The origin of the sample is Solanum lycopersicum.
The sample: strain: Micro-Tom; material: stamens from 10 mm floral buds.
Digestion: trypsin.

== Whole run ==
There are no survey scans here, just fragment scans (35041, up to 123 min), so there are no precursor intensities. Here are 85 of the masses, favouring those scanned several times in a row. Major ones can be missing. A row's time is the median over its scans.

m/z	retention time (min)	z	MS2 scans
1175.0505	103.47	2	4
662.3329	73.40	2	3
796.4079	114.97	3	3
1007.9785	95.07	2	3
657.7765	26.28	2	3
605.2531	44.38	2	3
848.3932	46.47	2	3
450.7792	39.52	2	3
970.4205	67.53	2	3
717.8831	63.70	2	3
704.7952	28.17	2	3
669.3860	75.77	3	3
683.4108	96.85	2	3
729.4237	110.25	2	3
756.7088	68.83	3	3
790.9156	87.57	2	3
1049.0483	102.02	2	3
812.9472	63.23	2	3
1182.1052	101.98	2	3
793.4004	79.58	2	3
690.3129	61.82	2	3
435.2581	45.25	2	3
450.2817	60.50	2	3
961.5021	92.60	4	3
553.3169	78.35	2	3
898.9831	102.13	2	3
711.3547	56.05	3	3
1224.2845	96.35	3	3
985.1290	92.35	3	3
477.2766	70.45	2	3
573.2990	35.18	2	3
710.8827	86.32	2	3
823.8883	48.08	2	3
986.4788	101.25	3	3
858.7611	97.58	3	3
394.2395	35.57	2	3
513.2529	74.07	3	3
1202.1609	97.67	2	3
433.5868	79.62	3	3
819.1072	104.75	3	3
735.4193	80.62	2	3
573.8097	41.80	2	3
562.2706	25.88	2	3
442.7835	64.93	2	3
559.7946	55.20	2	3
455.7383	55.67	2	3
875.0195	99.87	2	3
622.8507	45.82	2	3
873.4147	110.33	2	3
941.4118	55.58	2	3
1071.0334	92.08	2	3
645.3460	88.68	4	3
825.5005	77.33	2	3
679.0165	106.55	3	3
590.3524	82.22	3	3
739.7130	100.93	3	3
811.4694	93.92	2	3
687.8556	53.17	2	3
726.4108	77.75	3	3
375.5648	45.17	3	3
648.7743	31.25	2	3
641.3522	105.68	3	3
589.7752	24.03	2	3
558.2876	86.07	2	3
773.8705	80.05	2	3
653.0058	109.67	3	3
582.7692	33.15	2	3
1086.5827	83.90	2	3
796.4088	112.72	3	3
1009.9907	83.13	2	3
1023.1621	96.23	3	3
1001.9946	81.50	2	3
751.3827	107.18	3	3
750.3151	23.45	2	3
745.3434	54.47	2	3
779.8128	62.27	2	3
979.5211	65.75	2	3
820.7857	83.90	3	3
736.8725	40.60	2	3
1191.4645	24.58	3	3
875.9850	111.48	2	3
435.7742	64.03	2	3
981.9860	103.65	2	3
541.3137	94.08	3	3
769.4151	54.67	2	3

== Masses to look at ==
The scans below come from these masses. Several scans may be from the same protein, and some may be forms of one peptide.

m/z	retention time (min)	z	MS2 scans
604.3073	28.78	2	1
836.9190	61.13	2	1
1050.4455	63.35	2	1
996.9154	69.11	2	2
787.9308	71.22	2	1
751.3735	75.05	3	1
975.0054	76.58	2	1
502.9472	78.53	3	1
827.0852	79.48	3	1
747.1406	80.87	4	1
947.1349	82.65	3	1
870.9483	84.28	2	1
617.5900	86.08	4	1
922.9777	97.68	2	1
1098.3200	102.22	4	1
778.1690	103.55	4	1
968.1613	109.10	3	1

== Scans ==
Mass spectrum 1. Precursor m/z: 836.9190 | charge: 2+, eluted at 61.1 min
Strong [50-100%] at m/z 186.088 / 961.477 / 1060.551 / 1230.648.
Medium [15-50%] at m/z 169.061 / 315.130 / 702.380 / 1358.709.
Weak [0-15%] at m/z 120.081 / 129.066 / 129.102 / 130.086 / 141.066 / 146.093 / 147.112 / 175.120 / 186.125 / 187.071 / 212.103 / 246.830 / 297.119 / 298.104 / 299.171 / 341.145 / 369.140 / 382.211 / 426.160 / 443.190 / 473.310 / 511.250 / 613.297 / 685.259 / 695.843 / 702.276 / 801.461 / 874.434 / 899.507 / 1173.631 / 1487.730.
Interpreted peaks:
ion	m/z
y(1)	147.112
y(4)	473.310
y(6)	702.380
y(8)	961.477
y(9)	1060.551
y(10)	1173.631
y(11)	1230.648
y(13)	1358.709
b(2)	186.088
b(3)	315.130
b(5)	443.190
b(7)	613.297
y(1)-H2O	129.102
y(1)-NH3	130.086
b(2)-NH3	169.061
b(3)-H2O	297.119
b(3)-NH3	298.104
b(5)-NH3	426.160
int(GA)	129.066
int(EG)	187.071
int(GAGI)	299.171
Ranking:
1) GQEGAGIVC[+57.0215]VNDNVLK, 99%
Source protein: amidophosphoribosyltransferase (LOC101250934, A0A3Q7EU50)

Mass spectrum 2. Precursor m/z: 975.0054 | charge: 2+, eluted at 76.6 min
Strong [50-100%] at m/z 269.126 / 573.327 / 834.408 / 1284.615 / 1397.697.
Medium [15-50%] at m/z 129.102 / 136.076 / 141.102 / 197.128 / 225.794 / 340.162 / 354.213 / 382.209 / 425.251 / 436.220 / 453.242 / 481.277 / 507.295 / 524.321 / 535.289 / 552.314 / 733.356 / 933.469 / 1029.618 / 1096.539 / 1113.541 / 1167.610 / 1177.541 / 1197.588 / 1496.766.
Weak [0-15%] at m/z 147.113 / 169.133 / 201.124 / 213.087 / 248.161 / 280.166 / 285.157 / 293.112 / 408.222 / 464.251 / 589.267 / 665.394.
Interpreted peaks:
ion	m/z
y(1)	147.113
y(2)	248.161
y(5)	573.327
y(6)	733.356
y(7)	834.408
y(8)	933.469
y(9)	1096.539
y(10)	1197.588
y(11)	1284.615
y(12)	1397.697
y(13)	1496.766
b(4)	340.162
b(5)	453.242
b(6)	552.314
b(7)	665.394
y(1)-H2O	129.102
b(5)-NH3	436.220
b(6)-NH3	535.289
a(2)	141.102
a(5)	425.251
a(6)	524.321
int(IS)	201.124
int(PD)	213.087
int(PGN)	269.126
int(GNL)	285.157
int(PGNL)	382.209
int(PGNLV)	481.277
imm Y	136.076
Ranking:
1) APGNLVISTYVTC[+57.0215]PDITK, 99%
Source protein: phosphoribosylformylglycinamidine synthase (LOC101268249, A0A3Q7FPU6)

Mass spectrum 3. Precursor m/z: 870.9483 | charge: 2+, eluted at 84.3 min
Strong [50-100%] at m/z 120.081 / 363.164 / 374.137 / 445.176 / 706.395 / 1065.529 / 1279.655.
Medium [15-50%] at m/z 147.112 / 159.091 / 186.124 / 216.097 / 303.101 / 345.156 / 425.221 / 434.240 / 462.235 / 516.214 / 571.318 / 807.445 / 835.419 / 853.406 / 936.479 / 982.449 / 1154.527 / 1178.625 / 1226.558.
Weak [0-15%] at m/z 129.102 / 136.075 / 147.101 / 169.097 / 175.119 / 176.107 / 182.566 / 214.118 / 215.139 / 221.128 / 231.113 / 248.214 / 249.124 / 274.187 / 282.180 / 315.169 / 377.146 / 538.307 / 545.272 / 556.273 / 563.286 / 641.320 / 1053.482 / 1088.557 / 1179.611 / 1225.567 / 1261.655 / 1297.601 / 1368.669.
Interpreted peaks:
ion	m/z
y(1)	147.112
y(3)	425.221
y(4)	538.307
y(6)	706.395
y(7)	807.445
y(8)	936.479
y(9)	1065.529
y(10)	1178.625
y(11)	1279.655
b(2)	249.124
b(3)	363.164
b(4)	462.235
b(5)	563.286
y(1)-H2O	129.102
y(11)-H2O	1261.655
b(2)-H2O	231.113
b(3)-H2O	345.156
b(5)-H2O	545.272
a(2)	221.128
a(4)	434.240
int(PA)	169.097
int(NV-CO)	186.124
int(NV)	214.118
int(TI)	215.139
int(TN)	216.097
int(PAI)	282.180
int(TNV)	315.169
imm F	120.081
Ranking:
1) FTNVTIEETPAIMFK, 99%
Source protein: phosphoribosylformylglycinamidine synthase (LOC101268249, A0A3Q7FPU6)

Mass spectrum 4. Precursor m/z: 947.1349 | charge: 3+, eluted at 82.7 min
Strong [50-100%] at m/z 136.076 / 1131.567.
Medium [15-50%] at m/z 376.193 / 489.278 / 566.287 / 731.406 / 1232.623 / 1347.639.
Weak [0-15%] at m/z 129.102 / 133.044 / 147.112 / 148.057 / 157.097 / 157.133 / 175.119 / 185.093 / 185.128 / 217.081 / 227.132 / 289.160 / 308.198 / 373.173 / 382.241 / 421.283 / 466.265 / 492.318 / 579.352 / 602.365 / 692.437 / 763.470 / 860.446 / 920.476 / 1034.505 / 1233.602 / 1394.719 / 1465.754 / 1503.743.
Interpreted peaks:
ion	m/z
y(1)	175.119
y(2)	289.160
y(3)	376.193
y(4)	489.278
y(5)	602.365
y(6)	731.406
y(7)	860.446
y(9)	1034.505
y(10)	1131.567
y(10)(2+)	566.287
y(11)	1232.623
y(12)	1347.639
y(14)	1503.743
b(2)	185.128
b(5)	466.265
b(6)	579.352
b(7)	692.437
b(8)	763.470
a(2)	157.133
int(GV-CO)	129.102
int(GV)	157.097
int(SP)	185.093
int(DT)	217.081
int(PPI)	308.198
int(GVDT)	373.173
int(PPII)	421.283
int(PPIIA)	492.318
imm C(cam)	133.044
imm Y	136.076
Ranking:
1) IASPPIIASC[+57.0215]YYGVDTPSSEELISNR, 99%
Source protein: amidophosphoribosyltransferase (LOC101250934, A0A3Q7EU50)

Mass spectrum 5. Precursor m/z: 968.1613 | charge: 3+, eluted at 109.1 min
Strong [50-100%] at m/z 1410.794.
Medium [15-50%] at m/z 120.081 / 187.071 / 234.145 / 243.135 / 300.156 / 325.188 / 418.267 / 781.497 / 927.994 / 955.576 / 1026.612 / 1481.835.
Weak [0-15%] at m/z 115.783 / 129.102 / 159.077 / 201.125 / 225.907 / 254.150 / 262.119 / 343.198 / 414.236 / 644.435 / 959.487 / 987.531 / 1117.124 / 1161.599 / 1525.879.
Interpreted peaks:
ion	m/z
y(2)	234.145
y(4)	418.267
y(6)	644.435
y(7)	781.497
y(18)(2+)	987.531
b(2)	187.071
b(3)	300.156
y(1)-H2O	129.102
y(4)-NH3(2+)	201.125
a(2)	159.077
imm F	120.081
Ranking:
1) GELEENGSIFNTSSDTEVVLHLIAISK, 90%
Source protein: amidophosphoribosyltransferase (LOC101250934, A0A3Q7EU50)
Probably mixed in: AIASIAPTWAGPLPIVFGR, 2+, precursor 969.05. Ions: b(4) 343.198, y(9) 955.576, y(10) 1026.612, y(13) 1410.794, y(14) 1481.835

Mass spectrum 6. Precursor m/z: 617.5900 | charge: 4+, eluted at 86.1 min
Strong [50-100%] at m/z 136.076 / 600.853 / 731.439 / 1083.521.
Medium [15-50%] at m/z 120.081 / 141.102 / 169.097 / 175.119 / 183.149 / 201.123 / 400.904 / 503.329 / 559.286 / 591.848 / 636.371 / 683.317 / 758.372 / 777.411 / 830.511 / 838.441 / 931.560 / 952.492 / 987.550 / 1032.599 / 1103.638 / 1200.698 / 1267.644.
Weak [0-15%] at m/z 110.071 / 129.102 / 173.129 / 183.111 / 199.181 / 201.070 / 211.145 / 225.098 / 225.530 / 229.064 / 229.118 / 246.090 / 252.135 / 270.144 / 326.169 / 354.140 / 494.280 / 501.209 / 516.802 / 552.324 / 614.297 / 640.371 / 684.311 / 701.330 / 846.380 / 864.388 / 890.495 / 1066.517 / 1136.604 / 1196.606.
Interpreted peaks:
ion	m/z
y(1)	175.119
y(4)	503.329
y(6)	731.439
y(7)	830.511
y(8)	931.560
y(9)	1032.599
y(9)(2+)	516.802
y(10)	1103.638
y(10)(2+)	552.324
y(11)	1200.698
y(11)(2+)	600.853
y(11)(3+)	400.904
y(12)(2+)	636.371
b(2)	246.090
b(6)	758.372
b(9)	1083.521
b(10)	1196.606
b(11)	1267.644
y(11)-H2O(2+)	591.848
b(2)-NH3	229.064
int(AP-CO)	141.102
int(AP)	169.097
int(TV-CO)	173.129
int(TV-H2O)	183.111
int(PL-CO)	183.149
int(TV)	201.123
int(PL)	211.145
int(LD)	229.118
int(PAT-H2O)	252.135
int(PAT)	270.144
int(PLD)	326.169
Ranking:
1) MNNLREPLDIAPATTVLDSLKR, 99%
Source protein: phosphoribosylformylglycinamidine synthase (LOC101268249, A0A3Q7FPU6)

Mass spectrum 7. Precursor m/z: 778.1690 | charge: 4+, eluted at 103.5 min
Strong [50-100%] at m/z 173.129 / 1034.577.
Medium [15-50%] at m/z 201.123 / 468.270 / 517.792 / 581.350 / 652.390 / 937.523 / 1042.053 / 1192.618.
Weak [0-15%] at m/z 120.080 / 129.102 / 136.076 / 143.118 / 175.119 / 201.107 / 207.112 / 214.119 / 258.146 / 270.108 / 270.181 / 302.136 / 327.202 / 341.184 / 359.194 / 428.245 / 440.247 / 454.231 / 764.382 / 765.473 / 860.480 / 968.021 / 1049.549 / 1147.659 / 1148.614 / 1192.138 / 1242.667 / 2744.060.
Interpreted peaks:
ion	m/z
y(1)	175.119
y(4)	468.270
y(5)	581.350
y(6)	652.390
y(7)	765.473
y(9)	937.523
y(10)	1034.577
y(10)(2+)	517.792
y(11)	1147.659
y(18)(2+)	968.021
b(2)	201.123
b(4)	359.194
b(4)-H2O	341.184
b(5)-H2O	440.247
a(2)	173.129
int(GVG)	214.119
int(TGV)	258.146
int(PGD)	270.108
int(VGL)	270.181
int(VSD)	302.136
int(GVGL)	327.202
int(DQLP)	454.231
imm F	120.080
Ranking:
1) SITGVGLVSDVFSESKLDQLPGDLAIGHVR, 90%
Source protein: amidophosphoribosyltransferase (LOC101250934, A0A3Q7EU50)

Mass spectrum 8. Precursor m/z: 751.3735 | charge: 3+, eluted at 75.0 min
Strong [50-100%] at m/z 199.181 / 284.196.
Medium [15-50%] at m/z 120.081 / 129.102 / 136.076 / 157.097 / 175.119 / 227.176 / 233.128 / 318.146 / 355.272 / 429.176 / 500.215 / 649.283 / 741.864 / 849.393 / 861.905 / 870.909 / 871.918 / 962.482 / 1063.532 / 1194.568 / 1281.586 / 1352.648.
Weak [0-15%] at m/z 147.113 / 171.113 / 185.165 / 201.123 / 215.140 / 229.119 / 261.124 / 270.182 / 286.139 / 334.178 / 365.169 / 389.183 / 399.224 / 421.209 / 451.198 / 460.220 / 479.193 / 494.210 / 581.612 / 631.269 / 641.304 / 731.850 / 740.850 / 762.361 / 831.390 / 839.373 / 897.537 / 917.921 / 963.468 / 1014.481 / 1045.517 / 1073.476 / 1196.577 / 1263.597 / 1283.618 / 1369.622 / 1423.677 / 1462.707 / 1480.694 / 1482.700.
Interpreted peaks: none
Ranking: no peptide assigned

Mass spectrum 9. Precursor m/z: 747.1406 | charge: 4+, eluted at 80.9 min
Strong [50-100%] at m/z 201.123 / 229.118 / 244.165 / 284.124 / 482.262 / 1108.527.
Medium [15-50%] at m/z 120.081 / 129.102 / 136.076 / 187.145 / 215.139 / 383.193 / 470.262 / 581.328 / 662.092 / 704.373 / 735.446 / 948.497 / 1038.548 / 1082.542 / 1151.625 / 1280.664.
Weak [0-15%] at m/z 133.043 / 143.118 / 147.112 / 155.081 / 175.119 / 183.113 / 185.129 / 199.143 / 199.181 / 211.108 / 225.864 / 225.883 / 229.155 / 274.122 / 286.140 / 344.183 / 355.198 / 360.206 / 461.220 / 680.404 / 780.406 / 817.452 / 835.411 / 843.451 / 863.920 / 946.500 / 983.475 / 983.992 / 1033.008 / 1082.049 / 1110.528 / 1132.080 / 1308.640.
Interpreted peaks:
ion	m/z
y(1)	147.112
y(2)	244.165
y(4)	470.262
y(6)	704.373
y(7)	835.411
y(8)	948.497
y(9)	1108.527
y(11)	1308.640
y(19)(2+)	1082.049
b(2)	229.118
y(1)-H2O	129.102
y(3)-H2O	355.198
b(2)-H2O	211.108
a(2)	201.123
int(PGE)	284.124
int(GEV)	286.140
int(PGEV)	383.193
int(PGEVV)	482.262
int(PGEVVV)	581.328
imm C(cam)	133.043
y(19)(2+) M+1	1082.542
Ranking:
1) EVLPGEVVVVDKEGVQSIC[+57.0215]LMPHPEPK, 90%
Source protein: amidophosphoribosyltransferase (LOC101250934, A0A3Q7EU50)

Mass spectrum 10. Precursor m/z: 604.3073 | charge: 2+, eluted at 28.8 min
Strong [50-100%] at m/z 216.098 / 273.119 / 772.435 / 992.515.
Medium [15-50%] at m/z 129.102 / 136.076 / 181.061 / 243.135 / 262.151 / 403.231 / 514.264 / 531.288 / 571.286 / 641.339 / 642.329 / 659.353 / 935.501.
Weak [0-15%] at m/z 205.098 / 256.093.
Interpreted peaks:
ion	m/z
y(4)	403.231
y(5)	531.288
y(6)	659.353
y(7)	772.435
y(8)	935.501
y(9)	992.515
b(2)	216.098
b(3)	273.119
y(1)-H2O	129.102
y(5)-NH3	514.264
y(6)-NH3	642.329
b(3)-NH3	256.093
imm Y	136.076
Ranking:
1) SQGYLQQNAAK, 99%
Source protein: Mitochondrial pyruvate carrier (LOC113002609, A0A3Q7HV45)

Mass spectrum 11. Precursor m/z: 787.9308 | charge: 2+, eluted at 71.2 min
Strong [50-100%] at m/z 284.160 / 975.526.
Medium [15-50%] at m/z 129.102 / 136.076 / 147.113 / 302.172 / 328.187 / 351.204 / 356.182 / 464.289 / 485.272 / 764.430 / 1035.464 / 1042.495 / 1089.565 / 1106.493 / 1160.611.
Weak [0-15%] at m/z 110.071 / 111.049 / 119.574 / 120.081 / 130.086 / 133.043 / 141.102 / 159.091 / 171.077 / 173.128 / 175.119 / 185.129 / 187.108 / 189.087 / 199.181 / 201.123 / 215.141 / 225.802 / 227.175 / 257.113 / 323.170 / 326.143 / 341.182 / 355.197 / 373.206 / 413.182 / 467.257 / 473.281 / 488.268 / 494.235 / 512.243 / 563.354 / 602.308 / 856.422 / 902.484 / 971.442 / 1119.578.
Interpreted peaks:
ion	m/z
y(1)	147.113
y(3)	351.204
y(4)	464.289
y(5)	563.354
y(7)	764.430
y(9)	975.526
y(9)(2+)	488.268
y(10)	1089.565
y(11)	1160.611
b(2)	189.087
b(3)	302.172
y(1)-H2O	129.102
y(1)-NH3	130.086
b(2)-H2O	171.077
b(3)-H2O	284.160
int(LA)	185.129
int(SV)	187.108
int(LL-CO)	199.181
int(TL)	215.141
int(LL)	227.175
int(PNNS)	413.182
imm F	120.081
Ranking:
1) STLLANPNNSVIGFK, 99%
Source protein: phosphoribosylformylglycinamidine synthase (LOC101268249, A0A3Q7FPU6)

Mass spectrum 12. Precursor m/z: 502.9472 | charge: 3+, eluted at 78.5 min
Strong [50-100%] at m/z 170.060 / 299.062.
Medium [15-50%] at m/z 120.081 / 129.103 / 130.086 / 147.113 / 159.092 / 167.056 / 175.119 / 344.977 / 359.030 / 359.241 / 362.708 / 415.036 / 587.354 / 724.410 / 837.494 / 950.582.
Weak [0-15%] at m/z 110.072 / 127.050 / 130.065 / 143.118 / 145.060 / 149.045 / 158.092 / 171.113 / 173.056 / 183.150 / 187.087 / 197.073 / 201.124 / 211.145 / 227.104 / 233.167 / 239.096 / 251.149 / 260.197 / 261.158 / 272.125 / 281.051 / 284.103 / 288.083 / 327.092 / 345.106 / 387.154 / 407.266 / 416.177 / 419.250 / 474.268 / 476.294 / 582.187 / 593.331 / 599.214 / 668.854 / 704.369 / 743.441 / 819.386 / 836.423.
Interpreted peaks:
ion	m/z
y(1)	175.119
y(3)	359.241
y(4)	474.268
y(5)	587.354
y(6)	724.410
y(6)(2+)	362.708
y(7)	837.494
y(7)(2+)	419.250
y(8)	950.582
b(2)	171.113
y(1)-NH3	158.092
a(2)	143.118
int(DGV)	272.125
int(GDD)	288.083
int(GDDG)	345.106
int(DDGV)	387.154
imm H	110.072
Ranking:
1) LGDDGVLLHIDLAR, 99%
Source protein: phosphoribosylformylglycinamidine synthase (LOC101268249, A0A3Q7FPU6)

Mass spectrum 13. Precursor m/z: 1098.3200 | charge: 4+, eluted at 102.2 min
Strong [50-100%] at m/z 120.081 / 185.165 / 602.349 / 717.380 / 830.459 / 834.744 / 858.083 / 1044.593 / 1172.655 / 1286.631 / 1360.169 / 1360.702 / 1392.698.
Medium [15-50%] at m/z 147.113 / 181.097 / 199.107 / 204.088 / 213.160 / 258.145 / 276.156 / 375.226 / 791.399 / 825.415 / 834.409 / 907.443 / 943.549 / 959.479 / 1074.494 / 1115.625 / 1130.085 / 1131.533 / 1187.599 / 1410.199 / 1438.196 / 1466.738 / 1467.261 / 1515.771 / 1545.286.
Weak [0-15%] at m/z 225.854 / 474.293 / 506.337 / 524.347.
Interpreted peaks: none
Ranking: unknown

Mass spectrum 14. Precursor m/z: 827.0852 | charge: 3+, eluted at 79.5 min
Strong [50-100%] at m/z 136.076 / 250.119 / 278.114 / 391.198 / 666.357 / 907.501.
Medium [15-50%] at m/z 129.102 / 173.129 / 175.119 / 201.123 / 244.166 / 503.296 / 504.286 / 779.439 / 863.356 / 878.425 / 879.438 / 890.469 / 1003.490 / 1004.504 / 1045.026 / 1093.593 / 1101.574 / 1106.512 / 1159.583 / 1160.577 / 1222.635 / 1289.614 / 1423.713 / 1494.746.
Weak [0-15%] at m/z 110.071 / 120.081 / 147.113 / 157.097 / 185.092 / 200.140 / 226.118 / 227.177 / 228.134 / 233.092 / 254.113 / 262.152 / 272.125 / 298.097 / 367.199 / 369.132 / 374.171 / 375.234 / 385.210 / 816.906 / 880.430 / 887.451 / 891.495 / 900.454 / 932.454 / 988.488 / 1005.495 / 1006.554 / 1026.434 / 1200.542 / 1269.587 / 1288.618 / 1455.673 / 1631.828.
Interpreted peaks:
ion	m/z
y(1)	175.119
y(2)	262.152
y(3)	375.234
y(4)	503.296
y(5)	666.357
y(6)	779.439
y(7)	907.501
y(8)	1006.554
y(9)	1093.593
y(10)	1222.635
y(12)	1423.713
y(13)	1494.746
y(14)	1631.828
y(17)(2+)	988.488
y(18)(2+)	1045.026
y(19)(2+)	1101.574
b(2)	278.114
b(3)	391.198
b(4)	504.286
y(7)-NH3	890.469
b(3)-NH3	374.171
b(13)-H2O	1455.673
a(2)	250.119
int(LS-CO)	173.129
int(VQ-CO)	200.140
int(LS)	201.123
int(LL)	227.177
int(VQ)	228.134
int(C[+57.0215]H)	298.097
int(AC[+57.0215]H)	369.132
imm H	110.071
imm Y	136.076
Ranking:
1) NYLLLAC[+57.0215]HASNESVQLYQLSR, 99%
Source protein: Mitochondrial pyruvate carrier (LOC113002609, A0A3Q7HV45)

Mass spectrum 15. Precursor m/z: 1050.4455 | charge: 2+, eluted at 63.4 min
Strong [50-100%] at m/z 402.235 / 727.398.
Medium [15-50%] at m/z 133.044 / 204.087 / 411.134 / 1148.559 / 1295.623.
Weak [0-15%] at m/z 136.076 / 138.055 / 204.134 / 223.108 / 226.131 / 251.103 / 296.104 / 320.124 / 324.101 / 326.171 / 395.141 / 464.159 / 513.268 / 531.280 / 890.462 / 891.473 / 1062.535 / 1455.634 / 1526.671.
Interpreted peaks:
ion	m/z
y(2)	204.134
y(4)	402.235
y(5)	531.280
y(7)	727.398
y(8)	890.462
y(11)	1148.559
y(12)	1295.623
b(2)	251.103
b(3)	411.134
y(5)-H2O	513.268
a(2)	223.108
int(YC[+57.0215]-CO)	296.104
int(YC[+57.0215])	324.101
int(PVE)	326.171
int(C[+57.0215]YA)	395.141
imm C(cam)	133.044
imm Y	136.076
Ranking:
1) SYC[+57.0215]YAC[+57.0215]FSGNYPVEPTGK, 99%
Source protein: amidophosphoribosyltransferase (LOC101250934, A0A3Q7EU50)

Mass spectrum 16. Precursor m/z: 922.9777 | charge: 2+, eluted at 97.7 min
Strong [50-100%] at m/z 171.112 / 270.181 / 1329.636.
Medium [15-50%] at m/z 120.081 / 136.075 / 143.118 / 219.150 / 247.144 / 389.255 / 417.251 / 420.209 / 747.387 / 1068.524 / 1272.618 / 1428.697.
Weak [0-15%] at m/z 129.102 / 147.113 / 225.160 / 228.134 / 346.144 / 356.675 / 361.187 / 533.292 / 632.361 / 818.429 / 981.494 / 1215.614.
Interpreted peaks:
ion	m/z
y(1)	147.113
y(4)	420.209
y(5)	533.292
y(6)	632.361
y(7)	747.387
y(8)	818.429
y(9)	981.494
y(10)	1068.524
y(12)	1272.618
y(13)	1329.636
y(14)	1428.697
b(2)	171.112
b(3)	270.181
b(4)	417.251
y(1)-H2O	129.102
a(2)	143.118
a(4)	389.255
int(VF-CO)	219.150
int(VF)	247.144
int(FVGG)	361.187
imm F	120.081
imm Y	136.075
Ranking:
1) GIVFVGGFSYADVLDSAK, 99%
Source protein: phosphoribosylformylglycinamidine synthase (LOC101268249, A0A3Q7FPU6)

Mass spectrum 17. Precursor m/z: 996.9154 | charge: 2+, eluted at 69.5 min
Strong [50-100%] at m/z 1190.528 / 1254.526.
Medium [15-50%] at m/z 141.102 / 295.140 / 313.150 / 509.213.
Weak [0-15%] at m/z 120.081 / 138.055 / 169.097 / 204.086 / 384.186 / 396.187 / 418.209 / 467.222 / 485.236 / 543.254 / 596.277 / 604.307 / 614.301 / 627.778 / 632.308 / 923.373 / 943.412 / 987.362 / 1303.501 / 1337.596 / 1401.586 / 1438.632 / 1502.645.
Interpreted peaks: none
Ranking: unassigned

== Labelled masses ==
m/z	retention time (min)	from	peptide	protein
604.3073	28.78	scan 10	SQGYLQQNAAK	Mitochondrial pyruvate carrier (A0A3Q7HV45)
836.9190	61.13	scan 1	GQEGAGIVC[+57.0215]VNDNVLK	amidophosphoribosyltransferase (A0A3Q7EU50)
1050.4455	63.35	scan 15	SYC[+57.0215]YAC[+57.0215]FSGNYPVEPTGK	amidophosphoribosyltransferase (A0A3Q7EU50)
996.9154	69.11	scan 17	unlabelled	-
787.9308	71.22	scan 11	STLLANPNNSVIGFK	phosphoribosylformylglycinamidine synthase (A0A3Q7FPU6)
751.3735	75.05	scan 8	unlabelled	-
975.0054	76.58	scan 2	APGNLVISTYVTC[+57.0215]PDITK	phosphoribosylformylglycinamidine synthase (A0A3Q7FPU6)
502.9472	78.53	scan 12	LGDDGVLLHIDLAR	phosphoribosylformylglycinamidine synthase (A0A3Q7FPU6)
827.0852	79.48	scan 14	NYLLLAC[+57.0215]HASNESVQLYQLSR	Mitochondrial pyruvate carrier (A0A3Q7HV45)
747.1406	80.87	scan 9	EVLPGEVVVVDKEGVQSIC[+57.0215]LMPHPEPK	amidophosphoribosyltransferase (A0A3Q7EU50)
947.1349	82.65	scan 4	IASPPIIASC[+57.0215]YYGVDTPSSEELISNR	amidophosphoribosyltransferase (A0A3Q7EU50)
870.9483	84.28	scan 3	FTNVTIEETPAIMFK	phosphoribosylformylglycinamidine synthase (A0A3Q7FPU6)
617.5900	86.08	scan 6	MNNLREPLDIAPATTVLDSLKR	phosphoribosylformylglycinamidine synthase (A0A3Q7FPU6)
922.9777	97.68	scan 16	GIVFVGGFSYADVLDSAK	phosphoribosylformylglycinamidine synthase (A0A3Q7FPU6)
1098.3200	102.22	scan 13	unlabelled	-
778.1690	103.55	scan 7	SITGVGLVSDVFSESKLDQLPGDLAIGHVR	amidophosphoribosyltransferase (A0A3Q7EU50)
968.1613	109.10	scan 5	GELEENGSIFNTSSDTEVVLHLIAISK	amidophosphoribosyltransferase (A0A3Q7EU50)

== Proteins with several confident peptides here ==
- Scans 1, 4, 5, 7, 9 and 15: 6 peptides of amidophosphoribosyltransferase (LOC101250934, A0A3Q7EU50). These scans cover residues 114-159, 199-225, 295-321, 460-485 and 518-535 of its 577 residues.
- Scans 2, 3, 6, 11, 12 and 16: 6 peptides of phosphoribosylformylglycinamidine synthase (LOC101268249, A0A3Q7FPU6). These scans cover residues 386-400, 771-792, 944-961, 969-982, 1231-1248 and 1323-1337 of its 1459 residues.
- Scans 10 and 14: 2 peptides of Mitochondrial pyruvate carrier (LOC113002609, A0A3Q7HV45). These scans cover residues 69-89 and 93-103 of its 105 residues.